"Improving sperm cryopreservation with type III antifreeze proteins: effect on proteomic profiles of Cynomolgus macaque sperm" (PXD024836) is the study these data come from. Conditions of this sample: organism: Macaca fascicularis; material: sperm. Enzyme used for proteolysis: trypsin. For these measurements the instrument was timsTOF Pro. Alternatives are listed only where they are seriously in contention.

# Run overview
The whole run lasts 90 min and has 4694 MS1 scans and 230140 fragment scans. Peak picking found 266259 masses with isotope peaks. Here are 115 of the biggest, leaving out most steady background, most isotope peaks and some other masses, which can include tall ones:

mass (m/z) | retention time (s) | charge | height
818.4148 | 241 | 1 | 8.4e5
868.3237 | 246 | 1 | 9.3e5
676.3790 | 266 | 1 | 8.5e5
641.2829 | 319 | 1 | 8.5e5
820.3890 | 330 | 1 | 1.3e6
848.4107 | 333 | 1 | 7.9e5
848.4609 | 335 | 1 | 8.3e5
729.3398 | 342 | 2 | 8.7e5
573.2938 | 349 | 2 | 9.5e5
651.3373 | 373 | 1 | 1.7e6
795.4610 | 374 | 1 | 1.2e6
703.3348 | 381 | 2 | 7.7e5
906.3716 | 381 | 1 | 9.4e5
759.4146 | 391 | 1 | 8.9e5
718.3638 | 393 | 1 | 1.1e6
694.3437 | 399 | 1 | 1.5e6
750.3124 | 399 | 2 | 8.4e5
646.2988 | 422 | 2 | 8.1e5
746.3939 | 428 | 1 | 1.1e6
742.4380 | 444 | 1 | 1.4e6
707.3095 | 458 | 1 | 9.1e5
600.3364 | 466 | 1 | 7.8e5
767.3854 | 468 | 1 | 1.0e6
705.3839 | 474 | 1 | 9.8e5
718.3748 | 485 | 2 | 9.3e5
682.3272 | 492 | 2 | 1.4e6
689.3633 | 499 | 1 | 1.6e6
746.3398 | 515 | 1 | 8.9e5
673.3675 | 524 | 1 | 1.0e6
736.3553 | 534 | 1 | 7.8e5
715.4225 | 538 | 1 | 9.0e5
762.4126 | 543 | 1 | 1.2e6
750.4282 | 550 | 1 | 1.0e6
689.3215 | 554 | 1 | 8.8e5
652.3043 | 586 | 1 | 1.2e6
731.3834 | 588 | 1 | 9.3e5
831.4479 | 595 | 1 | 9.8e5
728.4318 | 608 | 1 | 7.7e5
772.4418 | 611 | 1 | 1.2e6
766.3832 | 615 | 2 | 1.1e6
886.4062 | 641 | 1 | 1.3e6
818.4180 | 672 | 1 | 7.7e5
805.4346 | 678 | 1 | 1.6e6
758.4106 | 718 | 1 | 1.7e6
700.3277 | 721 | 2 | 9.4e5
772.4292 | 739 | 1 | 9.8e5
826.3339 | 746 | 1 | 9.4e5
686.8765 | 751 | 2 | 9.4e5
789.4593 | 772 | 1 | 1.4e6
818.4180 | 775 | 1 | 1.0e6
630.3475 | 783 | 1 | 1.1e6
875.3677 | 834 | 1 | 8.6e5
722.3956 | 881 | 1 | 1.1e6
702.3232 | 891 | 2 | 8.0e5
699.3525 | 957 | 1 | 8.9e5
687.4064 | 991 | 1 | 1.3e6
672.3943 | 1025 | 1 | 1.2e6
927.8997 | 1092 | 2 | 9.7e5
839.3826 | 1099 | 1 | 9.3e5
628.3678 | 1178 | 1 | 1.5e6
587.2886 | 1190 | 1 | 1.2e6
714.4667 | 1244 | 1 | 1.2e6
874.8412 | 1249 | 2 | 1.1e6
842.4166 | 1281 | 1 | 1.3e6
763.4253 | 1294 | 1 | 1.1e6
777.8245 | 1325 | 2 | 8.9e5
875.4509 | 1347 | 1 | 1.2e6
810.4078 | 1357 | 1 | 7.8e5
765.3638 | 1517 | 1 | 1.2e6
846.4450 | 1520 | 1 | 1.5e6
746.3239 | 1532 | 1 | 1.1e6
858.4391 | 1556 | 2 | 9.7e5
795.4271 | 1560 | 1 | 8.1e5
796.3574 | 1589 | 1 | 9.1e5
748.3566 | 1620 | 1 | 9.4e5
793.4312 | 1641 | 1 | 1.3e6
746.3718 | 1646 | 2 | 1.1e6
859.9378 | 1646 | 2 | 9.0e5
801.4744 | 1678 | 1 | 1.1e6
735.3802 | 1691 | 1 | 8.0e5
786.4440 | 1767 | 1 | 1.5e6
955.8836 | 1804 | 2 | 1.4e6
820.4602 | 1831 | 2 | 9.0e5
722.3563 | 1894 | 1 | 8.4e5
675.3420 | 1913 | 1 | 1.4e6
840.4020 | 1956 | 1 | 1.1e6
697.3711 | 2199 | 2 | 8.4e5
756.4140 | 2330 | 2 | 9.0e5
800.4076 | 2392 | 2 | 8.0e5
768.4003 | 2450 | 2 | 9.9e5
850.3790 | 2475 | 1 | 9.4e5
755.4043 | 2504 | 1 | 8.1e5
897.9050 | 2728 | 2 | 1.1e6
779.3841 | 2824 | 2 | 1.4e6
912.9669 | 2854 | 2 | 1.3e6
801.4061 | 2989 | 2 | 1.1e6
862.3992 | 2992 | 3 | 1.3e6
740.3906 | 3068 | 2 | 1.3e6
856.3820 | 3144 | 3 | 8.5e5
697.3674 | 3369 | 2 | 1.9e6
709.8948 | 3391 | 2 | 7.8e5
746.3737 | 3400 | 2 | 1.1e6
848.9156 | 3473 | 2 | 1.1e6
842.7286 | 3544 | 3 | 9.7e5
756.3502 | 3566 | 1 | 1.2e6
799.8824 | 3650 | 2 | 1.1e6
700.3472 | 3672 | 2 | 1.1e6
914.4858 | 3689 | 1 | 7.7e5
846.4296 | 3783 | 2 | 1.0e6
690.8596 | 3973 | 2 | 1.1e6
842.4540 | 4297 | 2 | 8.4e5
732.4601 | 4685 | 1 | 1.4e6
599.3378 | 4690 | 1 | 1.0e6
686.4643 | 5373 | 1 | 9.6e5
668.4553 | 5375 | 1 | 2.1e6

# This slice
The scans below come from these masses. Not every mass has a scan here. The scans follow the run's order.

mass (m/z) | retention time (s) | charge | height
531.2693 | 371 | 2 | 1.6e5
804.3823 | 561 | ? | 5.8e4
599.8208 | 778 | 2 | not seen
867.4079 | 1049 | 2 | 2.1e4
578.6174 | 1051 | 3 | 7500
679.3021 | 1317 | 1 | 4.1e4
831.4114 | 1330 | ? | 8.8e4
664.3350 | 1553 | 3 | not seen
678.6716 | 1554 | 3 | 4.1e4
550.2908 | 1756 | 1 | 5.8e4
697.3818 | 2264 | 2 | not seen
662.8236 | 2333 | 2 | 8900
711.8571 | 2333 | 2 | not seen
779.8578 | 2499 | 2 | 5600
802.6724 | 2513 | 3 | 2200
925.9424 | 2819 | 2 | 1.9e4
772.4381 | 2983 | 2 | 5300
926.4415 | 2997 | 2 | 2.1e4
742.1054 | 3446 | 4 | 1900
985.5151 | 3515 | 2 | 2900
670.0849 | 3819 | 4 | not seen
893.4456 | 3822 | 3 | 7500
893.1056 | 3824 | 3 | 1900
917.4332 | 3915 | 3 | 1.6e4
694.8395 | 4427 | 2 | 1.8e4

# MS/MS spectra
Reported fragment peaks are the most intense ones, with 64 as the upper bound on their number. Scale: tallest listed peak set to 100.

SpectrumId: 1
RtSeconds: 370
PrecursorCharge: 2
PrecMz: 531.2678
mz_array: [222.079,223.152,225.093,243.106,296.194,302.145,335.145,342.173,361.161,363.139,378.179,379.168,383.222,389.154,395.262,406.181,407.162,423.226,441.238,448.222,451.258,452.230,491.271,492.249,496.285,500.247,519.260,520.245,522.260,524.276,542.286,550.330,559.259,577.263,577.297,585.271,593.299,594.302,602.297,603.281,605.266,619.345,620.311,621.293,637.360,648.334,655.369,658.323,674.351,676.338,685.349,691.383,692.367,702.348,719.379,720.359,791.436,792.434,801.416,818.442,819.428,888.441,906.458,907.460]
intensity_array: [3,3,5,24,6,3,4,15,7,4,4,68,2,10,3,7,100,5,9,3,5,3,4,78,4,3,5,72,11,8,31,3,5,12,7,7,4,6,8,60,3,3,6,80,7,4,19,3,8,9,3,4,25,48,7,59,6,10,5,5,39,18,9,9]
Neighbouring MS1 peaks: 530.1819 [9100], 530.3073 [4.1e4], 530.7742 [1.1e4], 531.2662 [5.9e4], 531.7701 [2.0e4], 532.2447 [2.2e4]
Matched peaks: none
Rank 1: none found

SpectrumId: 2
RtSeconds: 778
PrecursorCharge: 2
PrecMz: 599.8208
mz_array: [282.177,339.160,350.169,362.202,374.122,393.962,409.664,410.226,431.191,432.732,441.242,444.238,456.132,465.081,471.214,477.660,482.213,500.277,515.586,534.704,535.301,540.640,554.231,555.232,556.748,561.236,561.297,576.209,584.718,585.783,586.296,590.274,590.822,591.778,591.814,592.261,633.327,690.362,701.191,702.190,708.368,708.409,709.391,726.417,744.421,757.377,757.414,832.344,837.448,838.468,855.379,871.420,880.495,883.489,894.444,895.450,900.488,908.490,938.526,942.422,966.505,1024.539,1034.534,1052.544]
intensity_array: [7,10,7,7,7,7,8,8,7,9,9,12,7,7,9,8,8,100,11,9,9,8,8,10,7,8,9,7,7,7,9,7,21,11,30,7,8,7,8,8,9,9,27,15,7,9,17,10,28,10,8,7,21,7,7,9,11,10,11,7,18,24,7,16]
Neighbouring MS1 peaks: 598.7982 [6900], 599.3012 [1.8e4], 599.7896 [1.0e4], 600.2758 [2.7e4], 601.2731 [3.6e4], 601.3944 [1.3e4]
Matched peaks:
ion	m/z
y4+	362.202
y6+ +AQ	561.297
y8+ +PV	757.414
y11++ +GVR	535.301
b7+	709.391
b8+ +Q	837.448
b9+ +A	908.490
b11+ +GS	1052.544
b8-H2O++	410.226
b11-H2O+	1034.534
a9+	880.495
parent-H2O++	590.822
Rank 1: EGVRPVAQAGSK
Match confidence: 99%

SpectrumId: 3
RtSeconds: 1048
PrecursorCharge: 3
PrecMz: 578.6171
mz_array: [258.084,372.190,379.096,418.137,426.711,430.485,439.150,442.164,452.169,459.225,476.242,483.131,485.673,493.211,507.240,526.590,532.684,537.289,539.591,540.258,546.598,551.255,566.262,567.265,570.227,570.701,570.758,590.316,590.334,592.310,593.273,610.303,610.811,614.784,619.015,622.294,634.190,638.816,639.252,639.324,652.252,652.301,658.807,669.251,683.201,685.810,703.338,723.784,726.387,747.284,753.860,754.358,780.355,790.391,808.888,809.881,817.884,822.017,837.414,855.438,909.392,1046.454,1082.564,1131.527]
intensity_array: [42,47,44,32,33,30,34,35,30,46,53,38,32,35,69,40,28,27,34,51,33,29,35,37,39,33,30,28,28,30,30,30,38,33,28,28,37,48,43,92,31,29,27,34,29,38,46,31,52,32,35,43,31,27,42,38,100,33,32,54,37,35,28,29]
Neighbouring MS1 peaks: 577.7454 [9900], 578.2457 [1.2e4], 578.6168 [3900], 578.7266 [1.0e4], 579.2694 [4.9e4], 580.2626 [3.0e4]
Matched peaks:
ion	m/z
y4+	476.242
y6+ +HI	726.387
y9+ +DLQ	1082.564
y10++ +H	610.303
y11++ +G	638.816
y12++ +E	703.338
y13++ +T	753.860
y14+++ +A	526.590
y15++ +G	817.884
b7+	652.301
y3-NH3+	372.190
y4-NH3+	459.225
y7-NH3+	837.414
y15-H2O++	808.888
EGHD internal	439.150
y13++ isotope	754.358
Rank 1: VGATEGHDLQHISNQK
Match confidence: 99%

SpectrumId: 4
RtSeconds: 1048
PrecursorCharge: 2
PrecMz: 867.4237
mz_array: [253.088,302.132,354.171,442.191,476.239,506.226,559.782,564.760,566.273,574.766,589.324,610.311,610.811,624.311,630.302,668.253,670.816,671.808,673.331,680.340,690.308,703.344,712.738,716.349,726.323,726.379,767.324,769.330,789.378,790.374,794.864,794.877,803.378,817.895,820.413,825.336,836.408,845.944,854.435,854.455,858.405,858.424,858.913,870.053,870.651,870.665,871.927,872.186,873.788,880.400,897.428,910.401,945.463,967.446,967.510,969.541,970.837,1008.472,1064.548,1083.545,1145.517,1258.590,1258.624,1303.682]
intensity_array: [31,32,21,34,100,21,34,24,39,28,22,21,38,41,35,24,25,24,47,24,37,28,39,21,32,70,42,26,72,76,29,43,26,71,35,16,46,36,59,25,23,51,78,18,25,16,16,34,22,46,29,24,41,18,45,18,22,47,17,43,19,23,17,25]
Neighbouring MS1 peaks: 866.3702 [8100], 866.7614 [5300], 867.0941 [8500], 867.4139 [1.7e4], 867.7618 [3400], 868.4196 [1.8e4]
The same neutral mass as scan 3, at another charge and at about the same time. Shared peaks include scan 3's y4+, y6+, y10++, y12++ and y15++.
Matched peaks:
ion	m/z
y4+	476.239
y5+ +I	589.324
y6+ +H	726.379
y7+ +Q	854.455
y8+ +L	967.510
y10++ +HD	610.311
y12++ +EG	703.344
y14++ +AT	789.378
y15++ +G	817.895
b8+	767.324
b9+ +L	880.400
b10+ +Q	1008.472
b11+ +H	1145.517
b12+ +I	1258.624
b13++ +S	673.331
y9-H2O+	1064.548
y11-NH3++	630.302
b11-NH3++	564.760
parent-H2O++	858.424
parent-NH3++	858.913
ATE internal	302.132
Rank 1: VGATEGHDLQHISNQK
Match confidence: 99%

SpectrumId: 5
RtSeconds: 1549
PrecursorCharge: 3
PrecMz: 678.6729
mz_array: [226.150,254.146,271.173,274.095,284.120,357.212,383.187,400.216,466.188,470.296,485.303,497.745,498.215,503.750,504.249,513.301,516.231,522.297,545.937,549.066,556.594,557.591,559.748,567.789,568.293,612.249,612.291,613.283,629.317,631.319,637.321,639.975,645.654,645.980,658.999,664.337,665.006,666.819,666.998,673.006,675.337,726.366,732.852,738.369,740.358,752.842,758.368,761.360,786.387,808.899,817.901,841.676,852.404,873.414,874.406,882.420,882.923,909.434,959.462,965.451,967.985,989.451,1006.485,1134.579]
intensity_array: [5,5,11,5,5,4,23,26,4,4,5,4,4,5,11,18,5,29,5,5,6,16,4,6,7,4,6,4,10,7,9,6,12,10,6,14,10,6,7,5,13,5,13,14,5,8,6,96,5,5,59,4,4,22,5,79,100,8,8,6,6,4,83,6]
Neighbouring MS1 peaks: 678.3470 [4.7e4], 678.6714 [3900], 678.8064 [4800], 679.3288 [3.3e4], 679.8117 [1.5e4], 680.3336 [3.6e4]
Matched peaks:
ion	m/z
y4+	522.297
y5+ +D	637.321
y6+ +T	738.369
y7+ +N	852.404
y8+ +G	909.434
y9+ +P	1006.485
y9++	503.750
y10+ +K	1134.579
y10++	567.789
y12++ +TN	675.337
y13++ +D	732.852
y14++ +G	761.360
y15++ +I	817.901
y16++ +E	882.420
y17++ +K(carb)	967.985
y17+++	645.654
b2+ +VK(carb)	271.173
b3+ +E	400.216
b4+ +I	513.301
b7+ +GDT	786.387
y9-NH3+	989.451
y12-NH3++	666.819
y14-NH3++	752.842
y15-H2O++	808.899
y16-H2O++	873.414
y17-NH3++	959.462
b2-NH3+	254.146
b3-NH3+	383.187
a4+	485.303
parent-NH3+++	673.006
y10++ isotope	568.293
y16++ isotope	882.923
Rank 1: VK(carb)EIGDTNKPGNTDFSIR
Match confidence: 75%
Alternatives: (carb)-VKEIGDTNKPGNTDFSIR 15%

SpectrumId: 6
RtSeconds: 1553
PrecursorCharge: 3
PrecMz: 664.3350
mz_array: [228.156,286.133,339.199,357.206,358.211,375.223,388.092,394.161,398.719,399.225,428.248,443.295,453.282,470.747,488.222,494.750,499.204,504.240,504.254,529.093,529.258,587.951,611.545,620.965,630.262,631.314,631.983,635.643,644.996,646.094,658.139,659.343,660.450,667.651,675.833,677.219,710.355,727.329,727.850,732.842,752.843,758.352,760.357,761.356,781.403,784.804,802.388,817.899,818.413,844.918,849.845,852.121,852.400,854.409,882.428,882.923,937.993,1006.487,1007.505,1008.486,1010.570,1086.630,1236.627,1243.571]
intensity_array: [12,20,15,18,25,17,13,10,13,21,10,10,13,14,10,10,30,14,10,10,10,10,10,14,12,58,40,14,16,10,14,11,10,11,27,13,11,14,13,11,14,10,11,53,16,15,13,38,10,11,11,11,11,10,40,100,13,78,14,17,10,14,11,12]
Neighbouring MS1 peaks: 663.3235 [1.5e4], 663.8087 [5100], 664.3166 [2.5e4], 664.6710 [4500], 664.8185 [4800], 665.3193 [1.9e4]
Matched peaks:
ion	m/z
y3+ +SIR	375.223
y9+	1006.487
y13++	732.842
y14++ +G	761.356
y15++ +I	817.899
y16++ +E	882.428
y17+++ +K	631.314
b3+ +VKE	357.206
b16++	852.400
y3-NH3+	358.211
y14-NH3++	752.843
b3-H2O+	339.199
b12-NH3+	1236.627
IGD internal	286.133
Rank 1: VKEIGDTNKPGNTDFSIR
Match confidence: 90%

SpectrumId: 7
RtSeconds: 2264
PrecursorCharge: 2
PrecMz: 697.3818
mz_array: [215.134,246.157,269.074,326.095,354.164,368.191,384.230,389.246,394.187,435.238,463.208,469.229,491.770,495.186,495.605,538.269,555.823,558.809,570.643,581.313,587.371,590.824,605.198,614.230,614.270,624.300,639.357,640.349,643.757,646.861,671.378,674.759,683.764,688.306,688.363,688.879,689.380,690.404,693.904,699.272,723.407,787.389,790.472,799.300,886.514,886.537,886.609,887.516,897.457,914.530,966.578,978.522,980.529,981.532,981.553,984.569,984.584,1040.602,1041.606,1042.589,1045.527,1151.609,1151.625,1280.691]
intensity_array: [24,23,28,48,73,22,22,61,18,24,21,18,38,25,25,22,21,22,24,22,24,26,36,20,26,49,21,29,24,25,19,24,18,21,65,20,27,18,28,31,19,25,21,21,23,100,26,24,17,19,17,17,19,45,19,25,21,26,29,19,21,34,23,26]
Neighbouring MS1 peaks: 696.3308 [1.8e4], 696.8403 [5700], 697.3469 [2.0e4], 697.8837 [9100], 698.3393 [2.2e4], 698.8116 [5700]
Matched peaks:
ion	m/z
y3+ +LTR	389.246
y6+ +TTV	690.404
y8+ +PV	886.537
y10+ +GP	1040.602
y11+ +E(-h2o)	1151.625
y12+ +E	1280.691
b3+ +LEE(-h2o)	354.164
y9-NH3+	966.578
b8-H2O+	787.389
a2+	215.134
parent-NH3++	688.879
parent-NH3++ isotope	689.380
y10+ isotope	1041.606
Rank 1: LEE(-h2o)GPPVTTVLTR
Match confidence: 70%
Alternatives: LE(-h2o)EGPPVTTVLTR 20%

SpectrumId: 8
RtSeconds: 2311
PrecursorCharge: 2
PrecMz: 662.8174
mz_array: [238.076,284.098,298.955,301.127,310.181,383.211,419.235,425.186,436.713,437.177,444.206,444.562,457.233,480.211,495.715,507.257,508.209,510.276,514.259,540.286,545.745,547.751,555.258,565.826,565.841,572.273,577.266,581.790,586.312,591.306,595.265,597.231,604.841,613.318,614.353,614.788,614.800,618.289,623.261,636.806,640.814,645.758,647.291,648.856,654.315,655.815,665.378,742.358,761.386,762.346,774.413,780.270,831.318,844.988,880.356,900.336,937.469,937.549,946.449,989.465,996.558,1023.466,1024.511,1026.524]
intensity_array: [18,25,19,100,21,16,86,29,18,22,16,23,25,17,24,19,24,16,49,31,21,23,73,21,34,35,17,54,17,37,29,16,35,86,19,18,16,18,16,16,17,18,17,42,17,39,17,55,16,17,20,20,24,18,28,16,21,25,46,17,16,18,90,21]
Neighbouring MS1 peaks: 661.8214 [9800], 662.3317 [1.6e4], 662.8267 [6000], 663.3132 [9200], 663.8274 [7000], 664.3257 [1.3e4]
Matched peaks:
ion	m/z
y2+ +YK	310.181
y3+ +F	457.233
y4+ +G	514.259
y6+ +IF	774.413
y7+ +Y	937.469
y8+ +S	1024.511
b2+ +YH	301.127
y9-H2O++	572.273
parent-NH3++	654.315
Rank 1: YHSYIFGFYK
Match confidence: 98%

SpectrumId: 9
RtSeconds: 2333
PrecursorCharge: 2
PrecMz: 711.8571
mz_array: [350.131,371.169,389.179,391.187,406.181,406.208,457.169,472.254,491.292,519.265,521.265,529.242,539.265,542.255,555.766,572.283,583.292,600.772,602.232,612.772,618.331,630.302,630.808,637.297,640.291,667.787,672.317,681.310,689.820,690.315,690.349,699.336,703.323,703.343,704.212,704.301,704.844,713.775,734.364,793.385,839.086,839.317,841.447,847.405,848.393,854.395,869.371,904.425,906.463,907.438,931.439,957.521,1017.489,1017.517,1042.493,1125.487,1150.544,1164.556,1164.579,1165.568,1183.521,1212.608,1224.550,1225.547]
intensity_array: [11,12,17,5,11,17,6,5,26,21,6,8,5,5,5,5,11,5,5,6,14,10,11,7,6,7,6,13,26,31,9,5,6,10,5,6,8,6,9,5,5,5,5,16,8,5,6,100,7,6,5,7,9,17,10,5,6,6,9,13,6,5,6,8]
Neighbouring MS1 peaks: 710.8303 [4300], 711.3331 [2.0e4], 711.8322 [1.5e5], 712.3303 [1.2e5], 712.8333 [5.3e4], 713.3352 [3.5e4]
Matched peaks:
ion	m/z
y3+ +C(cam)AR	406.181
y4+ +L	519.265
y5+ +V	618.331
y7+ +ND	847.405
y8+ +G	904.425
y10+ +FI	1164.579
b3+ +K(carb)SF	406.208
b6+ +IGN	690.349
b9+ +DVL	1017.517
b3-NH3+	389.179
parent-NH3++	703.343
Rank 1: K(carb)SFIGNDVLC(cam)AR
Match confidence: 85%
Alternatives: (carb)-KSFIGNDVLC(cam)AR 5%

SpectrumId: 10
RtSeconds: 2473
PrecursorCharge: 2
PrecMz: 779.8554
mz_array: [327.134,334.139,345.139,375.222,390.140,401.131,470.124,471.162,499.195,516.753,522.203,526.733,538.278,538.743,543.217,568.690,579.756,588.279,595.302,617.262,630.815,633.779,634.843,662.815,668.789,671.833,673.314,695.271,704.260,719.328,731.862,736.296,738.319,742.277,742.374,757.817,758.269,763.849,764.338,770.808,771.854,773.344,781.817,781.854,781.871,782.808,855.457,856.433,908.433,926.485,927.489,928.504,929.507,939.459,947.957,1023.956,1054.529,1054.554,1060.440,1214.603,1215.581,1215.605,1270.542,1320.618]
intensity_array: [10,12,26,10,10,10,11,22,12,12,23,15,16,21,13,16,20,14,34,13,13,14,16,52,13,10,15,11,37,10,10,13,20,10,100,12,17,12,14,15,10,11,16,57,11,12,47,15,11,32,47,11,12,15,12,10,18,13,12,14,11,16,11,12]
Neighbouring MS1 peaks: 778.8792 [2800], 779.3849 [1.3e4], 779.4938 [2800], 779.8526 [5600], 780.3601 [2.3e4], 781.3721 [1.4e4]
Matched peaks:
ion	m/z
y3+ +EVK	375.222
y4+ +Y	538.278
y5+ +G	595.302
y6+ +F	742.374
y7+ +L	855.457
y8+ +A	926.485
y9+ +Q	1054.554
y10+ +C(cam)	1214.603
y11++ +Q	671.833
b3+ +DTQ	345.139
b6+ +C(cam)QA	704.260
y11-H2O++	662.815
b3-H2O+	327.134
TQC(cam) internal	390.140
y10+ isotope	1215.605
Rank 1: DTQC(cam)QALFGYEVK
Match confidence: 99%

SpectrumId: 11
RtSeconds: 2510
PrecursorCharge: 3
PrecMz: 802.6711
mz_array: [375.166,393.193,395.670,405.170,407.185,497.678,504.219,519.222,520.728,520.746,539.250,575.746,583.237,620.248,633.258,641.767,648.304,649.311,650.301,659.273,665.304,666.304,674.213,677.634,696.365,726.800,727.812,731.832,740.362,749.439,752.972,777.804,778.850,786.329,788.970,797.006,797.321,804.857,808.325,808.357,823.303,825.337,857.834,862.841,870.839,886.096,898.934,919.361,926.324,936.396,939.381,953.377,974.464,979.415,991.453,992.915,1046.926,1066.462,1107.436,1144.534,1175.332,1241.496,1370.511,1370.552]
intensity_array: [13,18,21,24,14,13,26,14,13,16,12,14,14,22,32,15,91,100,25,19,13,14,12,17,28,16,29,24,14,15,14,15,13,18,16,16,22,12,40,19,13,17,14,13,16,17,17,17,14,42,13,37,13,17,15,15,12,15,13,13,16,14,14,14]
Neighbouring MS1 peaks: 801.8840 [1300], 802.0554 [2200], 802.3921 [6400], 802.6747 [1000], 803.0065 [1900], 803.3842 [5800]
Matched peaks:
ion	m/z
y3+ +SMR	393.193
y6+ +PGT	648.304
y7+ +C(cam)	808.357
y8+ +Q	936.396
y9++ +T	519.222
y11++ +DS	620.248
b7+	953.377
b8+ +L	1066.462
b10++ +TD	641.767
y7-H2O++	395.670
y8-NH3+	919.361
y10-NH3+	1107.436
y15-H2O++	862.841
y17-H2O++	992.915
b9-NH3++	575.746
b10-NH3++	633.258
b12-H2O++	726.800
b14-H2O++	870.839
parent-NH3+++	797.006
Rank 1: KDC(cam)IFC(cam)ELTDSTQC(cam)PGTSMR
Match confidence: 90%

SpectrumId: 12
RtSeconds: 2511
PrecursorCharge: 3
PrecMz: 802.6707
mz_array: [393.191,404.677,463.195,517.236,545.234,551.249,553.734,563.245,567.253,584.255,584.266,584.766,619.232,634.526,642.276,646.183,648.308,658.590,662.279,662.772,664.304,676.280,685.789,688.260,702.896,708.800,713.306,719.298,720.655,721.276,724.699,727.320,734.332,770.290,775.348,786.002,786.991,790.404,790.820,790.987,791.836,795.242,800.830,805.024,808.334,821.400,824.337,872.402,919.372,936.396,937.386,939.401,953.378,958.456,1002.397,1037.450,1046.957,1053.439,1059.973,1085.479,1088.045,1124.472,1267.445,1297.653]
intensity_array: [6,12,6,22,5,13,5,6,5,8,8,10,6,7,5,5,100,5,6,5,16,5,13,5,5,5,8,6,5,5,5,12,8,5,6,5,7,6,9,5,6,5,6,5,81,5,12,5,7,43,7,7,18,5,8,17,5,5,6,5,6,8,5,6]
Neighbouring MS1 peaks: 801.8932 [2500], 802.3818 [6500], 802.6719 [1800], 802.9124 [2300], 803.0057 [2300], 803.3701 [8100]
The same precursor as scan 11 and at about the same time. Recurring here: scan 11's b7+, y3+, y6+ and y8+.
Matched peaks:
ion	m/z
y3+ +SMR	393.191
y5+ +GT	551.249
y6+ +P	648.308
y7+ +C(cam)	808.334
y7++	404.677
y8+ +Q	936.396
y9+ +T	1037.450
y10+ +S	1124.472
y13++ +LTD	727.320
y14++ +E	791.836
b4+	517.236
b5+ +F	664.304
b6+ +C(cam)	824.337
b7+ +E	953.378
b9++ +LT	584.266
y8-NH3+	919.372
y10-H2O++	553.734
y12-NH3++	662.279
b11-H2O++	676.280
b13-H2O++	790.820
b9++ isotope	584.766
Rank 1: KDC(cam)IFC(cam)ELTDSTQC(cam)PGTSMR
Match confidence: 99%

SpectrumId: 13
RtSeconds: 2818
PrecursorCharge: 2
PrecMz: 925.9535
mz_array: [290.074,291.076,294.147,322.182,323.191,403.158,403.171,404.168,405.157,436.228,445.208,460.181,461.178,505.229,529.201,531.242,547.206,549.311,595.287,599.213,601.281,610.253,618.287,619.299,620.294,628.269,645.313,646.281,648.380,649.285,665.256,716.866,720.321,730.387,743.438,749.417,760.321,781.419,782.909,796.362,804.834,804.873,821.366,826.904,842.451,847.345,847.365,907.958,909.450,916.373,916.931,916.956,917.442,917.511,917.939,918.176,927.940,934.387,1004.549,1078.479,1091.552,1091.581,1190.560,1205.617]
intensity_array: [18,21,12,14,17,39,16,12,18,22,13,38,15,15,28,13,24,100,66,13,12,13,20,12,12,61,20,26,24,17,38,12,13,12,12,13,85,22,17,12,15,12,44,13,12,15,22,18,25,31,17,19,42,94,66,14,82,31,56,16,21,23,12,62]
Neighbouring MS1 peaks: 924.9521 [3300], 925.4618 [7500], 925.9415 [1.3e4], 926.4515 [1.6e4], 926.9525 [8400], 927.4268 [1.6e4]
Matched peaks:
ion	m/z
y2+ +FR	322.182
y3+ +N	436.228
y4+ +I	549.311
y5+ +V	648.380
y6+ +T	749.417
y8+ +PA	917.511
y9+ +S	1004.549
y10+ +S	1091.581
y11+ +N	1205.617
y15++	781.419
b2+ +C(cam)E	290.074
b3+ +L	403.158
b4+ +G	460.181
b5+ +S	547.206
b6+ +V	646.281
b7+ +N	760.321
b8+ +S	847.365
b9+ +S	934.387
b5-H2O+	529.201
b6-H2O+	628.269
b9-H2O+	916.373
a6+	618.287
parent-H2O++	916.956
parent-NH3++	917.442
parent-NH3++ isotope	917.939
Rank 1: C(cam)ELGSVNSSPATVINFR
Match confidence: 99%

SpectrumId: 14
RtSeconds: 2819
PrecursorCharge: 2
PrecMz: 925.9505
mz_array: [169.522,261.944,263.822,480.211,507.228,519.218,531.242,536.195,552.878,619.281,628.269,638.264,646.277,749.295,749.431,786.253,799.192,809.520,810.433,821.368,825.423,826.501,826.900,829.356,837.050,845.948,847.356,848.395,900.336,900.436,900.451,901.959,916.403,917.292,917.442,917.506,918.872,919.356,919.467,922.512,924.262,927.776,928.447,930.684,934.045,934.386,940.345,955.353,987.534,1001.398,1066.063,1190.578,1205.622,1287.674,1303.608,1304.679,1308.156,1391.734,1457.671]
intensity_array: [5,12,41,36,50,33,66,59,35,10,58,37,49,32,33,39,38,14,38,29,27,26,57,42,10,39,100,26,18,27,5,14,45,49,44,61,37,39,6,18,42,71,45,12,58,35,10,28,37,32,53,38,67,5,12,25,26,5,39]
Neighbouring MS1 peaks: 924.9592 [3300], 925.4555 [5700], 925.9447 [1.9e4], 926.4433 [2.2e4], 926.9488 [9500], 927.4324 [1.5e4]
Same precursor as scan 13 and at about the same time. Shared peaks include scan 13's b6+, b8+, b9+, y6+, y8+ and y11+.
Matched peaks:
ion	m/z
y6+	749.431
y8+ +PA	917.506
y11+ +NSS	1205.622
y12+ +V	1304.679
y13+ +S	1391.734
y16++ +ELG	845.948
b6+	646.277
b8+ +NS	847.356
b9+ +S	934.386
y9-NH3+	987.534
y12-NH3+	1287.674
b6-H2O+	628.269
b8-H2O+	829.356
parent-NH3++	917.442
Rank 1: C(cam)ELGSVNSSPATVINFR
Match confidence: 90%

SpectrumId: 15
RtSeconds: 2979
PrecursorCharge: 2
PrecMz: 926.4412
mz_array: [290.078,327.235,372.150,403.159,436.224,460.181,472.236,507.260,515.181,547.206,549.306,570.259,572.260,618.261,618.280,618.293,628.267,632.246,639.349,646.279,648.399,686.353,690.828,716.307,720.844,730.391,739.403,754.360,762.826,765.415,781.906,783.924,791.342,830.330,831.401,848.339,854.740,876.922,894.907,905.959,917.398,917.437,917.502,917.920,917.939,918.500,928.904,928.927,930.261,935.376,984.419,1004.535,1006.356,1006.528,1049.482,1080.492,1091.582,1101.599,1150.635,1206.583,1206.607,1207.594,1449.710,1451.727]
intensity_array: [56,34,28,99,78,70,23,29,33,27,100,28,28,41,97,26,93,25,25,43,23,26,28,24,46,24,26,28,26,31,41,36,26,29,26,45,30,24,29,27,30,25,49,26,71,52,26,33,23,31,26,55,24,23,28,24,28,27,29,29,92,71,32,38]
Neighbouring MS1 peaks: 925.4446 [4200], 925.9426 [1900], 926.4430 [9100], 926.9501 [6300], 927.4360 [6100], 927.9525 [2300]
Relative to scan 13, this peptide measures about 0.98 Da heavier. Shared peaks include that scan's b4+, b5+, b6+, y3+, y4+, y8+, y9+ and y10+. Shifted by that mass, divided by the ion's charge: that scan's b8+ to 848.339, b9+ to 935.376, y11+ to 1206.607, y15++ to 781.906.
Matched peaks:
ion	m/z
y3+ +NFR	436.224
y4+ +I	549.306
y8+	917.502
y9+ +S	1004.535
y10+ +S	1091.582
y11+ +N(deam)	1206.607
y14+ +GSV	1449.710
y15++ +L	781.906
b2+ +C(cam)E	290.078
b3+ +L	403.159
b4+ +G	460.181
b5+ +S	547.206
b6+ +V	646.279
b8+ +N(deam)S	848.339
b9+ +S	935.376
b6-H2O+	628.267
b8-H2O+	830.330
parent-H2O++	917.437
parent-NH3++	917.939
y8+ isotope	918.500
Rank 1: C(cam)ELGSVN(deam)SSPATVINFR
Match confidence: 98%

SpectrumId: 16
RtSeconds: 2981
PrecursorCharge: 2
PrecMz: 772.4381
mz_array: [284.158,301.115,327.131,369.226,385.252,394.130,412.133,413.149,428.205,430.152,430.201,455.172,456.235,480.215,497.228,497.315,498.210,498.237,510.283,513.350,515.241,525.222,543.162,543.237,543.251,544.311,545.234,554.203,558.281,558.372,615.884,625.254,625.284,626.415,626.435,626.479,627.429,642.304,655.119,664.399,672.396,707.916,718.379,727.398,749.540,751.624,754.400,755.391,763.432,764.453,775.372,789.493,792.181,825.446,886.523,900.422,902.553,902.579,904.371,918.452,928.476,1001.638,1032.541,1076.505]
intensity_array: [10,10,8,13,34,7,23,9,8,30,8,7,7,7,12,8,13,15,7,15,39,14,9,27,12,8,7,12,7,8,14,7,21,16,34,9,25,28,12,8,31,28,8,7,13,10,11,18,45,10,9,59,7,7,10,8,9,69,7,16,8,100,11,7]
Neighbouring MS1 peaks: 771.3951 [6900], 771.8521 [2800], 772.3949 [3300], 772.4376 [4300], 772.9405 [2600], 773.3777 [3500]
Matched peaks:
ion	m/z
y3+ +PLR	385.252
y4+ +K	513.350
y5+ +L	626.435
y6+ +Y	789.493
y7+ +L	902.579
y8+ +V	1001.638
y11++ +NDI	672.396
y12++ +A	707.916
b4+	430.152
b5+ +I	543.237
b6+ +V	642.304
b7+ +L	755.391
b8+ +Y	918.452
b5-H2O+	525.222
b6-NH3+	625.284
b8-H2O+	900.422
a5+	515.241
a7+	727.398
parent-H2O++	763.432
Rank 1: EANDIVLYLKPLR
Match confidence: 99%

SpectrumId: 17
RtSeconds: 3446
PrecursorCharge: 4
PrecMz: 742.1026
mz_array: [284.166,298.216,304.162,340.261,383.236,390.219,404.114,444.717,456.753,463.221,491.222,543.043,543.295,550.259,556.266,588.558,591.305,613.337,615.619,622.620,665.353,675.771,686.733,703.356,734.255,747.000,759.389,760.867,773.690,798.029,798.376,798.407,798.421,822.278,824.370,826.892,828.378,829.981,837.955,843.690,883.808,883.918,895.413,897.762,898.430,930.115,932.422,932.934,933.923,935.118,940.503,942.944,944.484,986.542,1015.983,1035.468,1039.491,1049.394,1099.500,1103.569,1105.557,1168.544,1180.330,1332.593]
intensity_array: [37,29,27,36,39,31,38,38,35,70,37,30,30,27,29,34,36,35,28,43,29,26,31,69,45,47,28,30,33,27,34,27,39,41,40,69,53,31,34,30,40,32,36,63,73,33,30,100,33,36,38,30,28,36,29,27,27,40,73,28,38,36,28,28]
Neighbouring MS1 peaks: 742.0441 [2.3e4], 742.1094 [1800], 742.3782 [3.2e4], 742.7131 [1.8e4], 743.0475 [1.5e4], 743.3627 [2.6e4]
Matched peaks:
ion	m/z
y2+ +HK	284.166
y3+ +V	383.236
y13++	703.356
y14++ +D	760.867
y17++ +PDM	932.422
y7-NH3+	798.407
b11-H2O++	591.305
Rank 1: YIANLGHGLYPDMDPEHVGAFVDAVHK
Match confidence: 60%
Alternatives: another sequence or form 40%

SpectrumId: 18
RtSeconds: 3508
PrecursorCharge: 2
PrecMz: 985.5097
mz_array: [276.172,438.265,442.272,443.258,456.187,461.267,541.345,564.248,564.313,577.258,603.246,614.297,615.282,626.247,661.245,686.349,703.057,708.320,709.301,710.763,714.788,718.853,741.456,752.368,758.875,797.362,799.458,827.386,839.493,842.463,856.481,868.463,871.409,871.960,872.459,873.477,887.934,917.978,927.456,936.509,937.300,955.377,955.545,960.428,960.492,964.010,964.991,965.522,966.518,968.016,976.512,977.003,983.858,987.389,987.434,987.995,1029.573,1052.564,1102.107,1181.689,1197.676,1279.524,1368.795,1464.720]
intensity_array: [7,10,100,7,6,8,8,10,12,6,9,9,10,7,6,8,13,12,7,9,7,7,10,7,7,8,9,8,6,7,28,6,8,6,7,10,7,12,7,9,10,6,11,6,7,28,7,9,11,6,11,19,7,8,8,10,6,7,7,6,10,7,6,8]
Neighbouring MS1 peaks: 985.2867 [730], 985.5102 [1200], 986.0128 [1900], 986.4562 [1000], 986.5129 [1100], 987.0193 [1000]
Matched peaks:
ion	m/z
y4+	442.272
y5+ +V	541.345
y7+ +SL	741.456
y8+ +D	856.481
y9+ +V	955.545
y11+ +K(carb)A	1197.676
y16++	872.459
b5+	603.246
b11++	615.282
parent-H2O++	976.512
parent-NH3++	977.003
TGIK(carb) internal	443.258
Rank 1: EPM(ox)QTGIK(carb)AVDSLVPIGR
Match confidence: 20%
Alternatives: EPM(ox)QTGLK(carb)AVDSLVPIGR 20%; another sequence or form 60%

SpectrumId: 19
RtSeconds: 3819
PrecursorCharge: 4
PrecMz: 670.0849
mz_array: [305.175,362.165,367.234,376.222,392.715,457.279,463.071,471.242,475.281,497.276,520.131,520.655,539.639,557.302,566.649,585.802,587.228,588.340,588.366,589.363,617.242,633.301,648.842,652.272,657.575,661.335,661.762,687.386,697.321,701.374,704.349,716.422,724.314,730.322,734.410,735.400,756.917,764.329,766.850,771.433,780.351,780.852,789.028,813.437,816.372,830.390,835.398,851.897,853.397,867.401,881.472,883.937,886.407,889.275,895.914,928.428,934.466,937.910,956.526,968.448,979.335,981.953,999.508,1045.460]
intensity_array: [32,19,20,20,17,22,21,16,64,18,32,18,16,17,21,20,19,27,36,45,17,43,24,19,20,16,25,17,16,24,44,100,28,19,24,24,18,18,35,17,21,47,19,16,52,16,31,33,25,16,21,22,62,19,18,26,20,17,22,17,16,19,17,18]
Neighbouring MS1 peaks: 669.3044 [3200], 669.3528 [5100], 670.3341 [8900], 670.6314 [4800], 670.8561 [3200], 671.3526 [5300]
Matched peaks:
ion	m/z
y3+ +ASK	305.175
y4+ +A	376.222
y5+ +V	475.281
y6+ +L	588.366
y7+ +Q	716.422
b6+	704.349
b7+ +M	835.398
b8+ +V	934.466
b12++	724.314
b13++ +I	780.852
b14++ +A	816.372
b15++ +A	851.897
b19++	1045.460
b19+++	697.321
y5-H2O+	457.279
b16-H2O++	886.407
Rank 1: GKFEELMVC(cam)SHEIAASTAQLVAASK
Match confidence: 90%

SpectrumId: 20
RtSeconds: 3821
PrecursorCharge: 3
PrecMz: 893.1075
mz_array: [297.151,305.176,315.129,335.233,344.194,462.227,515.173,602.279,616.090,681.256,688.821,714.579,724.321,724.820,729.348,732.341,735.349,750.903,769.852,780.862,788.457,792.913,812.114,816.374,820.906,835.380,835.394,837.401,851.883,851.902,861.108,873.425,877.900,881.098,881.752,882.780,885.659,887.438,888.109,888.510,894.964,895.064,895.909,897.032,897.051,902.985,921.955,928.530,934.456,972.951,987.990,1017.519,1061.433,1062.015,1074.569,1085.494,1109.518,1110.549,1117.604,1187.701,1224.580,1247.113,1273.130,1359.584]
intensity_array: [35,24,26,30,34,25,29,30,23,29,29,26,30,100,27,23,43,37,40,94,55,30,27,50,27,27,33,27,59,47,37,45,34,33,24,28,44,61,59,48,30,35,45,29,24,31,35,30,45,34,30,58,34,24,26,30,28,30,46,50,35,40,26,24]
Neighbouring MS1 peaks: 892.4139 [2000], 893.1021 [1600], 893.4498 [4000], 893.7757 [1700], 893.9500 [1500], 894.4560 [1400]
The same neutral mass as scan 19, at another charge and at about the same time. Recurring here: scan 19's b7+, b8+, b12++, b13++, b14++, b15++ and y3+.
Matched peaks:
ion	m/z
y3+ +ASK	305.176
y9+	888.510
y12+ +AAS	1117.604
y18++	921.955
b4+	462.227
b7+ +ELM	835.394
b8+ +V	934.456
b12++	724.321
b13++ +I	780.862
b14++ +A	816.374
b15++ +A	851.902
b18-NH3++	972.951
parent-NH3+++	887.438
LMV internal	344.194
Rank 1: GKFEELMVC(cam)SHEIAASTAQLVAASK
Match confidence: 90%

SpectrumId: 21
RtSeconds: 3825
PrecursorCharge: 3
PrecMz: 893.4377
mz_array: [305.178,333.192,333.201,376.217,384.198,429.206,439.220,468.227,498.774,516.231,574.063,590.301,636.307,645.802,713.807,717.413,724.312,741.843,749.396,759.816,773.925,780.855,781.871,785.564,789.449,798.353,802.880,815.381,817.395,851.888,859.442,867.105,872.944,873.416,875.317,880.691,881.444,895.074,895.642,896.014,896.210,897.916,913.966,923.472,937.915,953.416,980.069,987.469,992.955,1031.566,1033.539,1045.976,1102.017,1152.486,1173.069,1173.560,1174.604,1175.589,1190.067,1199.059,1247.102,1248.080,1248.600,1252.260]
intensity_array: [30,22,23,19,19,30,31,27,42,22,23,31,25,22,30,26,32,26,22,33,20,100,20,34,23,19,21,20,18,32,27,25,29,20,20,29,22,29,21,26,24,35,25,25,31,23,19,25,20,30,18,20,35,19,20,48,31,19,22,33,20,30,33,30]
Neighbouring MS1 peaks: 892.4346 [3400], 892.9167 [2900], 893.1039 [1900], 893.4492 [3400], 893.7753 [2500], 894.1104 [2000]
Against scan 19, the neutral mass is about 0.98 Da heavier. Shared peaks include scan 19's b12++, b13++, b15++, y3+ and y4+. Moved by the same mass: that scan's y7+ to 717.413.
Matched peaks:
ion	m/z
y3+ +ASK	305.178
y4+ +A	376.217
y7+ +Q(deam)LV	717.413
y15++	749.396
y17++ +C(cam)S	872.944
y22++	1173.560
y23++ +F	1247.102
b3+ +GKF	333.192
b12++	724.312
b13++ +I	780.855
b15++ +AA	851.888
b19++	1045.976
y18-NH3++	913.966
b7-H2O+	817.395
Rank 1: GKFEELMVC(cam)SHEIAASTAQ(deam)LVAASK
Match confidence: 55%
Alternatives: another sequence or form 45%

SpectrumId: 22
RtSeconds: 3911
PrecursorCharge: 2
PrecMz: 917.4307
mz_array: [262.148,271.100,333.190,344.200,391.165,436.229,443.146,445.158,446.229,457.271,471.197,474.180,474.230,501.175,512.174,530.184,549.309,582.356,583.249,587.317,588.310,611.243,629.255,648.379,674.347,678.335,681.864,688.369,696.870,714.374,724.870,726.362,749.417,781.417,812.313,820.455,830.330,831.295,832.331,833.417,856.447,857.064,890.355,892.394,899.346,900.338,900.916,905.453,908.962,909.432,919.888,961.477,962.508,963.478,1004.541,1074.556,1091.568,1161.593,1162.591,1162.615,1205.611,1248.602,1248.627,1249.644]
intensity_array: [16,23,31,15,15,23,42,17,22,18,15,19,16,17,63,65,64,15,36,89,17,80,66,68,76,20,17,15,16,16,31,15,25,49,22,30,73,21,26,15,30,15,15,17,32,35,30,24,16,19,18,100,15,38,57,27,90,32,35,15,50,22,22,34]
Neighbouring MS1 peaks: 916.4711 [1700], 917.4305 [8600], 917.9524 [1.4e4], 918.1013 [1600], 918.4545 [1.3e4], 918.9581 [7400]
Relative to scan 14, this peptide measures about 17.04 Da lighter. The peaks in common include scan 14's y6+ and y11+. Shifted by that mass: that scan's b8+ to 830.330.
Matched peaks:
ion	m/z
y3+ +NFR	436.229
y4+ +I	549.309
y5+ +V	648.379
y6+ +T	749.417
y7+ +A	820.455
y9+ +SP	1004.541
y10+ +S	1091.568
y11+ +N	1205.611
y14++ +GSV	724.870
y15++ +L	781.417
b4+	443.146
b5+ +S	530.184
b6+ +V	629.255
b8+ +NS	830.330
y10-NH3+	1074.556
b5-H2O+	512.174
b6-H2O+	611.243
b8-H2O+	812.313
b9-H2O+	899.346
b9-NH3+	900.338
Rank 1: C(pyrocam)ELGSVNSSPATVINFR
Match confidence: 70%
Alternatives: another sequence or form 30%

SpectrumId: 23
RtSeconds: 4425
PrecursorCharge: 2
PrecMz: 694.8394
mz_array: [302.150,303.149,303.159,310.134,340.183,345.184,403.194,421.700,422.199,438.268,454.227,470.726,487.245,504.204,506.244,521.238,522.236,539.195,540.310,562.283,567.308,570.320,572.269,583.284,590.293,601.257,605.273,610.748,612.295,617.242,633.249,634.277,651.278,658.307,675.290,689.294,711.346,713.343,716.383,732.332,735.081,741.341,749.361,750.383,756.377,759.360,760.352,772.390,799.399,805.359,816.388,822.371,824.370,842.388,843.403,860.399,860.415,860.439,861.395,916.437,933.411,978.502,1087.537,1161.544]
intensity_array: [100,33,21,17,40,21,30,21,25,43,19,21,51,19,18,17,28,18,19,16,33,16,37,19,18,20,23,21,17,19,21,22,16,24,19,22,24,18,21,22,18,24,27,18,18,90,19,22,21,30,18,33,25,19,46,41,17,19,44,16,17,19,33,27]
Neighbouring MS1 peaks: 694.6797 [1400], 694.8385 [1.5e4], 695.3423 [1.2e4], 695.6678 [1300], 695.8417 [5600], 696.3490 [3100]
Matched peaks:
ion	m/z
y2+ +PW	302.150
y3+ +T	403.194
y7+	822.371
y10+ +PLE	1161.544
b5+	438.268
b6+ +E	567.308
b11+	1087.537
y5-NH3+	601.257
y8-H2O+	933.411
PLE internal	340.183
Rank 1: GGIPLEFGSQTPW
Match confidence: 65%
Alternatives: another sequence or form 35%

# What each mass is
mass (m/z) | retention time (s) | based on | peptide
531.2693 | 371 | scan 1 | not assigned
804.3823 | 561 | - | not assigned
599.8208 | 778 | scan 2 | EGVRPVAQAGSK
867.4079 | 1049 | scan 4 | VGATEGHDLQHISNQK
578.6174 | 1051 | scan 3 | VGATEGHDLQHISNQK
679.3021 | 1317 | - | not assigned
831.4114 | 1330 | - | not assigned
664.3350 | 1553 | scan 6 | VKEIGDTNKPGNTDFSIR
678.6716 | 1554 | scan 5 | VK(carb)EIGDTNKPGNTDFSIR (site uncertain)
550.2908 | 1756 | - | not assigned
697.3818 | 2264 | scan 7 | LEE(-h2o)GPPVTTVLTR (site uncertain)
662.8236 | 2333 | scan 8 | YHSYIFGFYK
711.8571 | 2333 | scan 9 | K(carb)SFIGNDVLC(cam)AR (site uncertain)
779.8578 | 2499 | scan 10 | DTQC(cam)QALFGYEVK
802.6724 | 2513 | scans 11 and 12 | KDC(cam)IFC(cam)ELTDSTQC(cam)PGTSMR
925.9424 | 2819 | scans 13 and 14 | C(cam)ELGSVNSSPATVINFR
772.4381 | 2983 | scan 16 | EANDIVLYLKPLR
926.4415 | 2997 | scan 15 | C(cam)ELGSVN(deam)SSPATVINFR
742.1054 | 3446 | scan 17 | YIANLGHGLYPDMDPEHVGAFVDAVHK (uncertain)
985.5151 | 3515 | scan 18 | EPM(ox)QTGIK(carb)AVDSLVPIGR (only a guess)
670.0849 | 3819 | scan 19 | GKFEELMVC(cam)SHEIAASTAQLVAASK
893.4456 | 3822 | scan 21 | GKFEELMVC(cam)SHEIAASTAQ(deam)LVAASK (uncertain)
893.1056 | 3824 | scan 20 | GKFEELMVC(cam)SHEIAASTAQLVAASK
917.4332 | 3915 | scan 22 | C(pyrocam)ELGSVNSSPATVINFR (uncertain)
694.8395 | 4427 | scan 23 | GGIPLEFGSQTPW (uncertain)